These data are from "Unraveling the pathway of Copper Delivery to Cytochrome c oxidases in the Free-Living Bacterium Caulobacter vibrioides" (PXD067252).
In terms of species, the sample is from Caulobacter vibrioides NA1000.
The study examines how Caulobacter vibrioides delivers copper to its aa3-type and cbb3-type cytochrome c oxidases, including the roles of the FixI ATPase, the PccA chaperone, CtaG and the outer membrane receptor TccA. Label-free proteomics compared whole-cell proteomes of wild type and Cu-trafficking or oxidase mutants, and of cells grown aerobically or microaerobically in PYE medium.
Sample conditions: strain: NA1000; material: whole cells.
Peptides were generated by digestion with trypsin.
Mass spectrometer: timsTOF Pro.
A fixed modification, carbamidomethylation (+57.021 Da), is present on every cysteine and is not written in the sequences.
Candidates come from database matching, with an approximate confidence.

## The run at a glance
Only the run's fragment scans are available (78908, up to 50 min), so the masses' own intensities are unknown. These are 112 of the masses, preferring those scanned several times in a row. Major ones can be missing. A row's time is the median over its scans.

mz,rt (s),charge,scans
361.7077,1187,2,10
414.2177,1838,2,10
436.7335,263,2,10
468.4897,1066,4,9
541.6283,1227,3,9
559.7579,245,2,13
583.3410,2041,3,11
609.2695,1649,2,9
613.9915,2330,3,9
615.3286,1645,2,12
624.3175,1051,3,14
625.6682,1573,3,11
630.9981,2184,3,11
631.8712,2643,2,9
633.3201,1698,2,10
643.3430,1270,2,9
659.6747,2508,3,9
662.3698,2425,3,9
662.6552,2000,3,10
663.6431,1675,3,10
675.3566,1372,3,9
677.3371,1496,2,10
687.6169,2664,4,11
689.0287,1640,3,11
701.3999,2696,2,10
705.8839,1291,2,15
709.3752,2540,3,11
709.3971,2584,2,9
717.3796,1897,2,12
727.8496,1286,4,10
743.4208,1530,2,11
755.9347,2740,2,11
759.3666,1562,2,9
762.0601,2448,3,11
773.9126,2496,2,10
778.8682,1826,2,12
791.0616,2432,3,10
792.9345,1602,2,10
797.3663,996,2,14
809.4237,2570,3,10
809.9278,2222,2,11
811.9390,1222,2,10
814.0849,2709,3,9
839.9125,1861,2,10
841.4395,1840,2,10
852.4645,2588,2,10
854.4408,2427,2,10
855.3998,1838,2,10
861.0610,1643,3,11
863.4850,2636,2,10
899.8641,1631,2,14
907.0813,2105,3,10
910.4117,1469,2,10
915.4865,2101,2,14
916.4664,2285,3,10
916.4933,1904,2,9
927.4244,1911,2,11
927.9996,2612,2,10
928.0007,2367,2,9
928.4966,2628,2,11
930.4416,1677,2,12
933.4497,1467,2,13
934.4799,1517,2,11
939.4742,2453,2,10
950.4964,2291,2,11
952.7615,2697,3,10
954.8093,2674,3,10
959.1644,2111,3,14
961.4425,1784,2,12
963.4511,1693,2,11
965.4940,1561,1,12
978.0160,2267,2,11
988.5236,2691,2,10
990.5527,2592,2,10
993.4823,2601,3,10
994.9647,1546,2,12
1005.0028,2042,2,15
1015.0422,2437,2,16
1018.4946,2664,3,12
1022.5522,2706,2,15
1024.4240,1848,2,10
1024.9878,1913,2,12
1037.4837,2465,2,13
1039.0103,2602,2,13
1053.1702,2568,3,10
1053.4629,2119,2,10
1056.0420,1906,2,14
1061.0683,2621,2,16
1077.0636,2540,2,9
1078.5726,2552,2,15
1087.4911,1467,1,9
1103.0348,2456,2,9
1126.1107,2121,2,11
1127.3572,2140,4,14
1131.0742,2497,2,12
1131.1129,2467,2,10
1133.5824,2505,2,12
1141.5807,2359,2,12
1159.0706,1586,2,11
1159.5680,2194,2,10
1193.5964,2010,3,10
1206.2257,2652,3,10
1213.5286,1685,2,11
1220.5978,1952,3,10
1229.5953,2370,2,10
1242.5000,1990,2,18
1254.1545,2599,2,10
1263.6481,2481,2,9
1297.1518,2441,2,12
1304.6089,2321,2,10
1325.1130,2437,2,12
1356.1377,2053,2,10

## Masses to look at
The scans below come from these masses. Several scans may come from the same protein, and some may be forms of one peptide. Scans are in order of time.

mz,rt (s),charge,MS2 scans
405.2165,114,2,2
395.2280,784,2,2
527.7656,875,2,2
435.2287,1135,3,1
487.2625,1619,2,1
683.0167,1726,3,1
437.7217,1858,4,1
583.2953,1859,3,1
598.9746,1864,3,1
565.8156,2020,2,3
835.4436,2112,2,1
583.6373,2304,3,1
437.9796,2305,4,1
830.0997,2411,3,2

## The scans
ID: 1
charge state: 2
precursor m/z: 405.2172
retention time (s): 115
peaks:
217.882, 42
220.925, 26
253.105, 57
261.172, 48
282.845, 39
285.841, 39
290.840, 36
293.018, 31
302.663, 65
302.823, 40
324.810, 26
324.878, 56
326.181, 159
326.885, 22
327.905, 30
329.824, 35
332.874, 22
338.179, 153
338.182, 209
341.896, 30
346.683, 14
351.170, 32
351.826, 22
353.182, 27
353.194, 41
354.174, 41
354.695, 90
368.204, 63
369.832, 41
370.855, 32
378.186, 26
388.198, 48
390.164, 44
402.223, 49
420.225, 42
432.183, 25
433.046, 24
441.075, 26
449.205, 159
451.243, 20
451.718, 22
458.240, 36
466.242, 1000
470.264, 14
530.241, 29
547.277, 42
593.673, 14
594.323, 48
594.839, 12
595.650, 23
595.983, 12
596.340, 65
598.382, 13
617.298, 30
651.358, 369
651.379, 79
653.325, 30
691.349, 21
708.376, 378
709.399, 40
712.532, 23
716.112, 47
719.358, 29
Ions assigned:
326.181 y5 2+
338.182 y2
354.695 y6 2+
420.225 int(KQY)
466.242 y3
617.298 b6-H2O
651.358 y5
691.349 y6-NH3
708.376 y6
Proposed peptides:
  TGGKQYR - good
From: Large ribosomal subunit protein bL21 (rplU, Q9ABB2)

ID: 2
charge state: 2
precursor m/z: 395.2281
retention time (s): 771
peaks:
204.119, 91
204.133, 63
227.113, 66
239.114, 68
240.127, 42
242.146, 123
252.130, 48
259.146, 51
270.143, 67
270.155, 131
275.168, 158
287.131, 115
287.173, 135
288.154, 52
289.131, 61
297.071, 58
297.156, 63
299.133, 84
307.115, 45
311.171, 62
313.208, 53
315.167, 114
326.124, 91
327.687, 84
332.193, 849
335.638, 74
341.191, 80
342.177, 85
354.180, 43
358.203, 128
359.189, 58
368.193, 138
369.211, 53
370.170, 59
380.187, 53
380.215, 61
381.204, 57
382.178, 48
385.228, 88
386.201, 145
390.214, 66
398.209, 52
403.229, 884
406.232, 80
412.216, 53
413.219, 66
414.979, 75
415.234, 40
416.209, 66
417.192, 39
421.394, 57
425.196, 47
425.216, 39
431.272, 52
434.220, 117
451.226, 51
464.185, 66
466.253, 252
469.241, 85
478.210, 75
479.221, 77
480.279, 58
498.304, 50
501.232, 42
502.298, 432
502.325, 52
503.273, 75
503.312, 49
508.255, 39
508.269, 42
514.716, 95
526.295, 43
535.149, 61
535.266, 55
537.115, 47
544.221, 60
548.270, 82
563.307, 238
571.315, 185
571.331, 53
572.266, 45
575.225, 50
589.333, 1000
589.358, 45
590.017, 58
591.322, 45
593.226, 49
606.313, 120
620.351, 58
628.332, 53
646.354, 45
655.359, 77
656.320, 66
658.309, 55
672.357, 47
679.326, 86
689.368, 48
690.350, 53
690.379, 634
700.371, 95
Ions assigned:
204.133 y2
270.143 b3-H2O
275.168 y3
288.154 b3
315.167 y4-NH3
332.193 y4
359.189 int(TSVA)
369.211 b4-H2O
386.201 y5-NH3
403.229 y5
502.298 y6
571.315 y7-H2O
589.333 y7
672.357 y8-H2O
690.379 y8
Proposed peptides:
  VTSVAGAGK - firm
From: Large ribosomal subunit protein bL21 (rplU, Q9ABB2)

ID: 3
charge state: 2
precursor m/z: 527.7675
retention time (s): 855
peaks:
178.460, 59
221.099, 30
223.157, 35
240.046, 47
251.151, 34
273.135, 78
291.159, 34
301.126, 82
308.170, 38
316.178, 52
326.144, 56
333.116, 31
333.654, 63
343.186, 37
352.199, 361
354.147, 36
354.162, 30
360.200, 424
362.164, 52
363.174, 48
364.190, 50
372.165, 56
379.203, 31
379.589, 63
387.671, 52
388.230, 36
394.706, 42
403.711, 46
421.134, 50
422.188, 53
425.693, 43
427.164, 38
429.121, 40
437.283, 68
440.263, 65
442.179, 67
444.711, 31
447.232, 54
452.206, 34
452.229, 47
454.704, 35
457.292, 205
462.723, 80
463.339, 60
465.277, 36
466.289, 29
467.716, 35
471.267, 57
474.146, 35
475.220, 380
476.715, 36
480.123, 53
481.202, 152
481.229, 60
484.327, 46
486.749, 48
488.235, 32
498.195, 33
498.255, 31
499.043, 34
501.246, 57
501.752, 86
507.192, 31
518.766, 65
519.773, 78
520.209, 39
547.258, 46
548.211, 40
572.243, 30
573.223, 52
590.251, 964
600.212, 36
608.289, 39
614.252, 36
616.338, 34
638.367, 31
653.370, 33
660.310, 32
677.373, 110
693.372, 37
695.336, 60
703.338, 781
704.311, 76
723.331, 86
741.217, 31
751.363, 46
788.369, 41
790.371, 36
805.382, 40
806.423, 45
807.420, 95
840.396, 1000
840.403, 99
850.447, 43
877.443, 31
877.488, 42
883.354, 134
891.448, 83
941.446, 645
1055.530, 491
Ions assigned:
223.157 int(HI-CO)
251.151 int(HI)
352.199 b3
360.200 y3
465.277 b4
475.220 y4
481.202 int(HIDD)
518.766 p-H2O 2+
572.243 y5-H2O
573.223 y5-NH3
590.251 y5
695.336 b6
703.338 y6
805.382 b7-H2O
840.396 y7
941.446 y8
Proposed peptides:
  LTHIDDQGR - firm
From: Cyclic pyranopterin monophosphate synthase (moaC, B8GWX1)

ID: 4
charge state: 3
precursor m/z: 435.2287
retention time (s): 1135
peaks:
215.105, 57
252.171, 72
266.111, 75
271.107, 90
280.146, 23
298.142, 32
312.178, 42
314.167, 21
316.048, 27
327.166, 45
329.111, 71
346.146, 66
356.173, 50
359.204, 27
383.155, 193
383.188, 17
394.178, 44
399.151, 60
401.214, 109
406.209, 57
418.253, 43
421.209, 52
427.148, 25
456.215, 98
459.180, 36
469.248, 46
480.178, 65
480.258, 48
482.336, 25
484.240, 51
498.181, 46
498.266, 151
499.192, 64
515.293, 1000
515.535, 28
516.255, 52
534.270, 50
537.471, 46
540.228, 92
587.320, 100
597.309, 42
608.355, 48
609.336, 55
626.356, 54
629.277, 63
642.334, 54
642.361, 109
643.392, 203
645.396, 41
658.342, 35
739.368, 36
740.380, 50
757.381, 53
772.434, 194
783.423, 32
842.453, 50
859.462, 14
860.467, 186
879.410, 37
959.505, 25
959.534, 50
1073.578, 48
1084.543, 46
Ions assigned:
346.146 b3
401.214 y4-NH3
498.266 y5-NH3
515.293 y5
626.356 y6-NH3
643.392 y6
772.434 y7
842.453 y8-NH3
859.462 y8
1073.578 y10
Proposed peptides:
  MVDVSEKPATAR - firm
From: Cyclic pyranopterin monophosphate synthase (moaC, B8GWX1)

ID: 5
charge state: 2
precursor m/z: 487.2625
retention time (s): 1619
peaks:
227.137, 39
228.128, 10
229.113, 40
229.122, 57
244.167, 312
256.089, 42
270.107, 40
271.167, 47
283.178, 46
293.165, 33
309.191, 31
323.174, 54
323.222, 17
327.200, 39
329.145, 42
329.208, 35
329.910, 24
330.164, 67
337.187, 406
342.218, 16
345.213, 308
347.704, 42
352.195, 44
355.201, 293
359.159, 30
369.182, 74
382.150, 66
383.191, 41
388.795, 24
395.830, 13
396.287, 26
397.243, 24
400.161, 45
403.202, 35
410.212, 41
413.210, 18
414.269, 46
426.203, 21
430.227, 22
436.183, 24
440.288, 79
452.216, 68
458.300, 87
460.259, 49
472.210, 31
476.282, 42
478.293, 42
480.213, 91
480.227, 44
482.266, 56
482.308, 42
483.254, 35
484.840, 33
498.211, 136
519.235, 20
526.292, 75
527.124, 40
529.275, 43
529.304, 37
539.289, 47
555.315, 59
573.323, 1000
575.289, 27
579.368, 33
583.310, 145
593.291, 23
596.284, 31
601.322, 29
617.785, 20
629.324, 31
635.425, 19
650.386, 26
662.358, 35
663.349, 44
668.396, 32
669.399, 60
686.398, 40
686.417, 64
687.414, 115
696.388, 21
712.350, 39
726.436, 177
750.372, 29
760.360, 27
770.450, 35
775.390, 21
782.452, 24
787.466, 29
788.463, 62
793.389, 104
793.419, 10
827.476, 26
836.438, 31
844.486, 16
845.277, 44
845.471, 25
Ions assigned:
227.137 y2-NH3
244.167 y2
270.107 b3-H2O
327.200 y3-H2O
345.213 y3
383.191 b4-H2O
440.288 y4-H2O
458.300 y4
498.211 b5-H2O
555.315 y5-H2O
573.323 y5
601.322 a6
629.324 b6
668.396 y6-H2O
669.399 y6-NH3
686.417 y6
712.350 b7-H2O
770.450 y7-NH3
787.466 y7
844.486 y8
Proposed peptides:
  EGTIDLTPK - firm
From: Large ribosomal subunit protein bL21 (rplU, Q9ABB2)

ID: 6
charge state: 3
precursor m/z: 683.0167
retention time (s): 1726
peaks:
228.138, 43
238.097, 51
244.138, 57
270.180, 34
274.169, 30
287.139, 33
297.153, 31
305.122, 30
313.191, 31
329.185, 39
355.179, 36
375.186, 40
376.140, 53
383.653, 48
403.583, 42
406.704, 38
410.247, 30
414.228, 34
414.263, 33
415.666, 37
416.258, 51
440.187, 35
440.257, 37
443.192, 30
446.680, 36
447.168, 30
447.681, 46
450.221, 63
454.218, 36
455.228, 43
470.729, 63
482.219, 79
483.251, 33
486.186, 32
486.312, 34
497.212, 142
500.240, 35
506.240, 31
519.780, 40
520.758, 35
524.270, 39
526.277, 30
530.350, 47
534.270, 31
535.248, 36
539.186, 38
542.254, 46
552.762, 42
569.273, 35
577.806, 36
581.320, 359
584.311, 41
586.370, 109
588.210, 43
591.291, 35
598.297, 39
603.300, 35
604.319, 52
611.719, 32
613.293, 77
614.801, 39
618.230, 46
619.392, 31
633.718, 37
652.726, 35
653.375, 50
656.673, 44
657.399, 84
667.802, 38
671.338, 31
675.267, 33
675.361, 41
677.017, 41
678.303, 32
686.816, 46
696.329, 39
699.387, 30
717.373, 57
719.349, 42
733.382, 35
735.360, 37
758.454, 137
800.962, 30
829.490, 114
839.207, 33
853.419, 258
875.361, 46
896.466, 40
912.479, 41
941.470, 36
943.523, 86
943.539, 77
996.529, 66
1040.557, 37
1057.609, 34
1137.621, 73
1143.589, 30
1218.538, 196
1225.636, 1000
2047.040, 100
Ions assigned:
376.140 b3
416.258 y4
446.680 b8 2+
447.168 b4
486.186 b5-H2O
552.762 b10 2+
586.370 y6
657.399 y7
677.017 p-H2O 3+
686.816 b13-H2O 2+
758.454 y8
829.490 y9
943.539 y10
1218.538 b11
2047.040 p
Proposed peptides:
  M[Oxidation]PMAGHHNVLNATAAVAVAR - fair
  MPM[Oxidation]AGHHNVLNATAAVAVAR - speculative
From: UDP-N-acetylmuramate--L-alanine ligase (murC, B8H086)

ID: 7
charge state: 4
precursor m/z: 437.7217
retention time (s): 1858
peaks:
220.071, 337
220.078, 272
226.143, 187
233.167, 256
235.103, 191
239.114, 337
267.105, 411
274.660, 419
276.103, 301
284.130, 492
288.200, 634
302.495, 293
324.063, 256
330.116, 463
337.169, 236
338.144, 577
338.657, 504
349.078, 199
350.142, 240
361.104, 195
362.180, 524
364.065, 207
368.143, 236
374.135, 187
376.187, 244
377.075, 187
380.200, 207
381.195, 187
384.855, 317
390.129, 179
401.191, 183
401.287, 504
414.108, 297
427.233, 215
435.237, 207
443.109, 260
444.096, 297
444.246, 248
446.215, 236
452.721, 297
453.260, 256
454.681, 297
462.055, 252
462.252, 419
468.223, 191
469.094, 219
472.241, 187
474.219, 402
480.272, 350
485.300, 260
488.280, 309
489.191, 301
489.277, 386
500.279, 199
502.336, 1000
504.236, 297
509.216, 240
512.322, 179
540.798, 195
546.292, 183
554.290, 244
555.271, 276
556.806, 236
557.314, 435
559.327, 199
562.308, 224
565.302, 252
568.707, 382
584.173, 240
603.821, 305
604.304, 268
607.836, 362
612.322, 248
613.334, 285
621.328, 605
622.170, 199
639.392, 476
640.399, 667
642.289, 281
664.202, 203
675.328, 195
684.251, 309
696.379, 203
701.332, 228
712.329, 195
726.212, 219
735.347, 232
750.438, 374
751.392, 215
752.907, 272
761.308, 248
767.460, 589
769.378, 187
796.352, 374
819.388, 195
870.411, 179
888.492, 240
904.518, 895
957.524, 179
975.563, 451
Ions assigned:
288.200 y2
338.144 int(EHA)
376.187 int(DFL)
401.287 y3
444.246 y7-NH3 2+
474.219 int(HAHQ)
485.300 y4-NH3
488.280 y8 2+
502.336 y4
556.806 y9 2+
612.322 y10-H2O 2+
621.328 y10 2+
639.392 y5
750.438 y6-NH3
751.392 y12 2+
767.460 y6
904.518 y7
957.524 y8-H2O
975.563 y8
Proposed peptides:
  MDFLEHAHQHTLIR - firm
From: MCP-signal associated domain protein (CCNA_02976, A0A0H3CB44)

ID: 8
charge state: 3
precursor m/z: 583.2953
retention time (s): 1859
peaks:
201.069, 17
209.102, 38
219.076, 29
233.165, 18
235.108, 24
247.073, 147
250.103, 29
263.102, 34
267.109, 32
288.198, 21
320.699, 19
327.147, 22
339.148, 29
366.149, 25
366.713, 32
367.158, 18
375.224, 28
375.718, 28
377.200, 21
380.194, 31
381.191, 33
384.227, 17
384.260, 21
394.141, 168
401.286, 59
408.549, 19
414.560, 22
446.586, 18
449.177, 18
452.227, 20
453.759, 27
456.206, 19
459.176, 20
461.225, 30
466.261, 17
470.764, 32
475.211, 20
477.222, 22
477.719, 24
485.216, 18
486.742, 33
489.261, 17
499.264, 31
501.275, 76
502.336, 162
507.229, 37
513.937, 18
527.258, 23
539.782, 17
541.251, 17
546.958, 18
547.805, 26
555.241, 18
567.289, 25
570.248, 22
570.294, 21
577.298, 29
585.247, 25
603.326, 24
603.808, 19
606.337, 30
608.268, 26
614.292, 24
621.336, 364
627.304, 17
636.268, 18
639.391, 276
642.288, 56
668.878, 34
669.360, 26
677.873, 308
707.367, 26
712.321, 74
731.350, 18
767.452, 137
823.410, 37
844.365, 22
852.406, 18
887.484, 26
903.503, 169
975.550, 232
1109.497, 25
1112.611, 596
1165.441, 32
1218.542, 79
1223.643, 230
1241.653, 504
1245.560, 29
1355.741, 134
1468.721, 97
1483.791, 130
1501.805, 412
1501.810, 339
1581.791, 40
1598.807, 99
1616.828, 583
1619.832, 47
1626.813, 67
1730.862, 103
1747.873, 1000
The same neutral mass as scan 7, in a different charge state and at about the same time. Shared peaks include that scan's y2, y3, y4, y5, y6, y8 and y10 2+.
Ions assigned:
209.102 int(HA)
219.076 a2
235.108 int(DF-CO)
247.073 b2
263.102 int(DF)
267.109 int(EH)
288.198 y2
366.149 a3
375.224 y6-H2O 2+
375.718 y6-NH3 2+
380.194 int(LEH)
384.227 y6 2+
384.260 y3-NH3
394.141 b3
401.286 y3
501.275 y12 3+
502.336 y4
507.229 b4
527.258 int(FLEH)
547.805 y9-H2O 2+
555.241 b9 2+
577.298 p-H2O 3+
621.336 y10 2+
636.268 b5
639.391 y5
668.878 y11-H2O 2+
669.360 y11-NH3 2+
677.873 y11 2+
767.452 y6
844.365 b7
887.484 y7-NH3
975.550 y8
1109.497 b9
1112.611 y9
1223.643 y10-H2O
1241.653 y10
1483.791 y12-H2O
1501.805 y12
1598.807 y13-H2O
1616.828 y13
1747.873 p
Proposed peptides:
  MDFLEHAHQHTLIR - firm
From: MCP-signal associated domain protein (CCNA_02976, A0A0H3CB44)

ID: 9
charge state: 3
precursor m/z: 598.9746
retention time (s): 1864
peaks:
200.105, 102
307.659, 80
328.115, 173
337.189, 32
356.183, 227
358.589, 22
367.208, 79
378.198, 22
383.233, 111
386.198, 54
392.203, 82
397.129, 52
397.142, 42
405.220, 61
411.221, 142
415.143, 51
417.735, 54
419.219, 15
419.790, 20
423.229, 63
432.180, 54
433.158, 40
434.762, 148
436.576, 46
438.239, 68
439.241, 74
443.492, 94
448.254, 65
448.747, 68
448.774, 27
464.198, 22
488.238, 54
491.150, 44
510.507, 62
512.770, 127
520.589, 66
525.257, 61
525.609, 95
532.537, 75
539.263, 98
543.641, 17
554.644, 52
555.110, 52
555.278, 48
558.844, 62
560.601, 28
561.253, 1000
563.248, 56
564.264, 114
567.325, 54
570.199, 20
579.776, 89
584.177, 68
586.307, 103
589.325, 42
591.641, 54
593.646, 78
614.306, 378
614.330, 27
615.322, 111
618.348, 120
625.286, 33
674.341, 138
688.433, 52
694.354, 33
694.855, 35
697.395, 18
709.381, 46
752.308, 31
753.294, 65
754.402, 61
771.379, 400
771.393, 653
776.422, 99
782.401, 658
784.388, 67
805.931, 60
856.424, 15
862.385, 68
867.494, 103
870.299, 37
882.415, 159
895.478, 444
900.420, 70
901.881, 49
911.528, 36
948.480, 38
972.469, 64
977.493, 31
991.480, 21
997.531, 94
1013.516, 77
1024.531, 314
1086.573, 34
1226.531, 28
Ions assigned:
307.659 b6 2+
328.115 int(PDD)
356.183 b7 2+
386.198 y7 2+
411.221 int(PAIE)
415.143 int(PDDS)
439.241 b9-H2O 2+
464.198 y4
512.770 b10 2+
525.257 b5-H2O
561.253 y5
614.306 b6
625.286 int(PLPDDS)
674.341 y6
754.402 a8
771.379 y15 2+
771.393 y7
782.401 b8
867.494 a9
882.415 y8-H2O
895.478 b9
900.420 y8
1013.516 y9
1024.531 b10
Proposed peptides:
  RPGTMAPAIEPLPDDSK - firm
From: L-aminopeptidase/D-esterase dmpA (CCNA_02269, A0A0H3C8M9)

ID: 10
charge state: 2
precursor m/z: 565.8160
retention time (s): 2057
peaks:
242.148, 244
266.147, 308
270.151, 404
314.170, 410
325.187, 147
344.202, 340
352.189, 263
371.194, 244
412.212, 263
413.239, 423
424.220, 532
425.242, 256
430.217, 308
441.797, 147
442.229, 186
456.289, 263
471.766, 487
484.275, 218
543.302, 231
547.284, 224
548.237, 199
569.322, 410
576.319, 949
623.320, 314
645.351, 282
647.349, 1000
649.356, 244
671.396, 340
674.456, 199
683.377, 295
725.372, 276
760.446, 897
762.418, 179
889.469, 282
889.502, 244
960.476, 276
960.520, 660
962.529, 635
Ions assigned:
242.148 b3
314.170 int(AEL)
371.194 b4
413.239 int(VAEL)
471.766 y10-H2O 2+
484.275 b5
576.319 y6
647.349 y7
760.446 y8
889.469 y9
960.520 y10
Proposed peptides:
  AVAELAGVMAAK - fair
  AVAEIAGVMAAK - speculative
From: Cyclic pyranopterin monophosphate synthase (moaC, B8GWX1)

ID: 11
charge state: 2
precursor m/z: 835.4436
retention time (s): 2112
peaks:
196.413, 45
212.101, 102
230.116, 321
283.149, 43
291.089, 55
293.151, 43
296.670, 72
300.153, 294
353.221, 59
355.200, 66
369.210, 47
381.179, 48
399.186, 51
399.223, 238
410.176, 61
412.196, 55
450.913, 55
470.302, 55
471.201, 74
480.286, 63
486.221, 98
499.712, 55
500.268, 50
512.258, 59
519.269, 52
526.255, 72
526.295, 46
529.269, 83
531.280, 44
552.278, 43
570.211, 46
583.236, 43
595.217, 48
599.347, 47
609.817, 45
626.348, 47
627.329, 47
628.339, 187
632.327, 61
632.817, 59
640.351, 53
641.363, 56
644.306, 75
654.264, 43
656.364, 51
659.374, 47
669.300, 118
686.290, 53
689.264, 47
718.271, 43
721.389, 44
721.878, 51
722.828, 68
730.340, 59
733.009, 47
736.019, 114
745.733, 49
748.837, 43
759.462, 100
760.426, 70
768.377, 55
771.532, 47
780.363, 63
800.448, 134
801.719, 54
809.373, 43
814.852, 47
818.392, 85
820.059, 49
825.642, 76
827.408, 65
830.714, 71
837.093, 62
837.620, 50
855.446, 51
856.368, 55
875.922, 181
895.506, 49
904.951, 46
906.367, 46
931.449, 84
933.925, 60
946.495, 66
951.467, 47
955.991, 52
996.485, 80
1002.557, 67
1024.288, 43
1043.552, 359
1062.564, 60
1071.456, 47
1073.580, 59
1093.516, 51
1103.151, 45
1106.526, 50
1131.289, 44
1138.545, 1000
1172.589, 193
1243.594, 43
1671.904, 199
Ions assigned:
399.223 b4
480.286 b5-H2O
627.329 b6
721.389 y15 2+
760.426 y8
946.495 y10
1043.552 y11
1172.589 y12
Proposed peptides:
  VEVAVEPADGGLSVTAR - good
From: Cyclic pyranopterin monophosphate synthase (moaC, B8GWX1)

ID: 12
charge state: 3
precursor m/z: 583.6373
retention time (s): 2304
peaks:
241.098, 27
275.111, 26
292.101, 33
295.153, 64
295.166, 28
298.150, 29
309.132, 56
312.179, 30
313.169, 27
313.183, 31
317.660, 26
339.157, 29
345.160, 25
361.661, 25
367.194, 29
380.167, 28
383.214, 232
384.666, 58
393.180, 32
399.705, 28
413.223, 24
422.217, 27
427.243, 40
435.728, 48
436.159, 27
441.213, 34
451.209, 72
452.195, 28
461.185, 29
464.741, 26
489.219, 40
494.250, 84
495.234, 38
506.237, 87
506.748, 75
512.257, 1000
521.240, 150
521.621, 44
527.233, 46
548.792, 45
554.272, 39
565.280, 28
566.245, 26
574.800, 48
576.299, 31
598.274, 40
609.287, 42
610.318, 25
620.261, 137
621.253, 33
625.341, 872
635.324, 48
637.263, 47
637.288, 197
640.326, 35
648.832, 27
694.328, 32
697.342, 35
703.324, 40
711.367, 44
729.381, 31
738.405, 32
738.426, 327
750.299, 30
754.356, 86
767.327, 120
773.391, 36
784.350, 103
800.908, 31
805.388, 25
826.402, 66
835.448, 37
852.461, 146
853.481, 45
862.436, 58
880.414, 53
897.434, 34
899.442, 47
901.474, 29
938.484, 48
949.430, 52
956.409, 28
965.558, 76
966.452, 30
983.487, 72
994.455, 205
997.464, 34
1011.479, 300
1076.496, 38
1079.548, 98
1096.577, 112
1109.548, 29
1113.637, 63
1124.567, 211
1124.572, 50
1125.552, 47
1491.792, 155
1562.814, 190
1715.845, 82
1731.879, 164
Ions assigned:
275.111 b5-NH3 2+
295.153 y2-NH3
309.132 int(GNH)
312.179 y2
313.169 y5 2+
380.167 int(AGNH)
383.214 y3
494.250 y4-H2O
495.234 y4-NH3
506.237 b9 2+
512.257 y4
554.272 b10-NH3 2+
566.245 b5
609.287 a6
610.318 b11-H2O 2+
620.261 b6-NH3
625.341 y5
637.288 b6
738.426 y6
767.327 b7-NH3
773.391 y14-NH3 2+
784.350 b7
835.448 y7-NH3
852.461 y7
880.414 b8-NH3
897.434 b8
965.558 y8
983.487 a9
994.455 b9-NH3
1011.479 b9
1124.567 b10
1491.792 y13
1562.814 y14
Proposed peptides:
  WAGNHAFLNLLEAHR - firm
From: MCP-signal associated domain protein (CCNA_02976, A0A0H3CB44)

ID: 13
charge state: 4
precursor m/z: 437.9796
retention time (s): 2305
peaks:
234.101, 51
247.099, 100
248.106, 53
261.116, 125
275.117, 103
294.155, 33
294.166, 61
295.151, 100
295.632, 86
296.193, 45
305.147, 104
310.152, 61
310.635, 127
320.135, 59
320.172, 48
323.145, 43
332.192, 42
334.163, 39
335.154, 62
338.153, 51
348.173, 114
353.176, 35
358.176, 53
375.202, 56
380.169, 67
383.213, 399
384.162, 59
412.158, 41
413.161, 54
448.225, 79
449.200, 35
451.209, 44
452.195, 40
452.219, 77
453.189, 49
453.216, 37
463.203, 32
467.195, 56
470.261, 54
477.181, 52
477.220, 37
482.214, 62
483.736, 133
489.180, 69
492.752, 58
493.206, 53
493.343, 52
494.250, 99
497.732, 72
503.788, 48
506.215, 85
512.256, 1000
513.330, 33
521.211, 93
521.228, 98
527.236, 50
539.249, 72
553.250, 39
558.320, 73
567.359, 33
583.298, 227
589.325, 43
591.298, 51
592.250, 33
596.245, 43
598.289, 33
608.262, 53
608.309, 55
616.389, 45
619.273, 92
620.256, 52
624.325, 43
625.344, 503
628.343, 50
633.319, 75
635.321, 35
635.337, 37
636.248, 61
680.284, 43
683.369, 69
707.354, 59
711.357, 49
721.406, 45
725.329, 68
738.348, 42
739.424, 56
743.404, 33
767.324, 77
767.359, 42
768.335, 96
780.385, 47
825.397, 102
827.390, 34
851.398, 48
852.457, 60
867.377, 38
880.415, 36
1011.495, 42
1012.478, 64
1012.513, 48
The same neutral mass as scan 12, in a different charge state and at about the same time. The peaks in common include that scan's b9, y3, y4, y5 and y7.
Ions assigned:
275.117 b5-NH3 2+
294.166 y2-H2O
295.151 y2-NH3
310.635 b6-NH3 2+
323.145 int(NHA)
375.202 int(FLN)
380.169 int(AGNH)
383.213 y3
384.162 b7-NH3 2+
412.158 b4-NH3
470.261 int(NLLE)
494.250 y4-H2O
497.732 b9-NH3 2+
512.256 y4
608.309 y5-NH3
619.273 b6-H2O
620.256 b6-NH3
625.344 y5
721.406 y6-NH3
767.324 b7-NH3
852.457 y7
880.415 b8-NH3
1011.495 b9
Proposed peptides:
  WAGNHAFLNLLEAHR - good
From: MCP-signal associated domain protein (CCNA_02976, A0A0H3CB44)

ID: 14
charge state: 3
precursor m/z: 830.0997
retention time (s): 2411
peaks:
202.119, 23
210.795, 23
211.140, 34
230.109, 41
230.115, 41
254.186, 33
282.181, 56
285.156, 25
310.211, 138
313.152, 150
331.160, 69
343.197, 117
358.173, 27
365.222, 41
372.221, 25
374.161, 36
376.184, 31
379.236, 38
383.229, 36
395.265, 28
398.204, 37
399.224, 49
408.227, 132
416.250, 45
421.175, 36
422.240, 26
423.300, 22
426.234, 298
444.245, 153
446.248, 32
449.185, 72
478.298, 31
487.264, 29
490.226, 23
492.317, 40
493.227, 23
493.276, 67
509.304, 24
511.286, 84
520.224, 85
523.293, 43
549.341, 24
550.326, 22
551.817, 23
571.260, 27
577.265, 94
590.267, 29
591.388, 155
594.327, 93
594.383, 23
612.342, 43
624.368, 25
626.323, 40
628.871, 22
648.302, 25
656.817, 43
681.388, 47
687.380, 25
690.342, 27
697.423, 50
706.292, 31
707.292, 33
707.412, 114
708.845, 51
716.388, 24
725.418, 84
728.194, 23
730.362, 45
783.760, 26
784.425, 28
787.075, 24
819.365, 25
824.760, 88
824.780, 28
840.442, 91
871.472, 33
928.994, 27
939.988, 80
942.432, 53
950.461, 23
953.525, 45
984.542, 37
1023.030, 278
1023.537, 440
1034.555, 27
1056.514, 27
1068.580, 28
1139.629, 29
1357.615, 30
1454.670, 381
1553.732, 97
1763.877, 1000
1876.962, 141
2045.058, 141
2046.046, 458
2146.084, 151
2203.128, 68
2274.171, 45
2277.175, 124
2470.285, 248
Ions assigned:
230.115 int(TAG)
282.181 int(PAI)
310.211 int(PIV)
331.160 int(TAGT)
343.197 b4
358.173 y4-H2O
376.184 y4
379.236 int(PAIP)
383.229 int(TPAI)
395.265 int(AIPI)
416.250 a5
423.300 int(IPIV)
426.234 b5-H2O
444.245 b5
490.226 y5
492.317 int(PAIPI)
523.293 b6-H2O
549.341 int(PIVPAA)
577.265 y6
591.388 int(PAIPIV)
594.327 b7-H2O
612.342 b7
690.342 y7
697.423 a8
707.412 b8-H2O
725.418 b8
942.432 y9
1023.030 y20 2+
1023.537 y20 2+ isotope
1357.615 y13
1454.670 y14
1553.732 y15
1763.877 y17
1876.962 y18
2045.058 y20
2146.084 y21
2203.128 y22
2274.171 y23
Proposed peptides:
  ITAGTPAIPIVPAACLHDLSNGGDK - firm
From: L-aminopeptidase/D-esterase dmpA (CCNA_02269, A0A0H3C8M9)

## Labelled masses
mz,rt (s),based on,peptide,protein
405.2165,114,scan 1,TGGKQYR,rplU
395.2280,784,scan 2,VTSVAGAGK,rplU
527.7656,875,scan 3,LTHIDDQGR,moaC
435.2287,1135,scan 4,MVDVSEKPATAR,moaC
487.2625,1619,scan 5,EGTIDLTPK,rplU
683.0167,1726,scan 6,M[Oxidation]PMAGHHNVLNATAAVAVAR (site uncertain),murC
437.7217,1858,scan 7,MDFLEHAHQHTLIR,MCP-signal associated domain protein (A0A0H3CB44)
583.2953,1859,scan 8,MDFLEHAHQHTLIR,MCP-signal associated domain protein (A0A0H3CB44)
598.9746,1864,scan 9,RPGTMAPAIEPLPDDSK,L-aminopeptidase/D-esterase dmpA (A0A0H3C8M9)
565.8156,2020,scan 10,AVAELAGVMAAK (I or L uncertain),moaC
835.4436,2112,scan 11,VEVAVEPADGGLSVTAR,moaC
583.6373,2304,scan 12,WAGNHAFLNLLEAHR,MCP-signal associated domain protein (A0A0H3CB44)
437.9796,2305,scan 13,WAGNHAFLNLLEAHR,MCP-signal associated domain protein (A0A0H3CB44)
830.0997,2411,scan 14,ITAGTPAIPIVPAACLHDLSNGGDK,L-aminopeptidase/D-esterase dmpA (A0A0H3C8M9)

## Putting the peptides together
- Scans 1, 2 and 5: 3 peptides of Large ribosomal subunit protein bL21 (rplU, Q9ABB2). These scans cover residues 7-13, 98-106 and 111-119 of its 171 residues.
- Scans 3, 4, 10 and 11: 4 peptides of Cyclic pyranopterin monophosphate synthase (moaC, B8GWX1). These scans cover residues 4-12, 15-26, 56-67 and 84-100 of its 158 residues.
- Scans 7, 8, 12 and 13: 2 peptides of MCP-signal associated domain protein (CCNA_02976, A0A0H3CB44). These scans cover residues 1-14 and 52-66 of its 119 residues.
- Scans 9 and 14: 2 peptides of L-aminopeptidase/D-esterase dmpA (CCNA_02269, A0A0H3C8M9). These scans cover residues 99-123 and 214-230 of its 330 residues.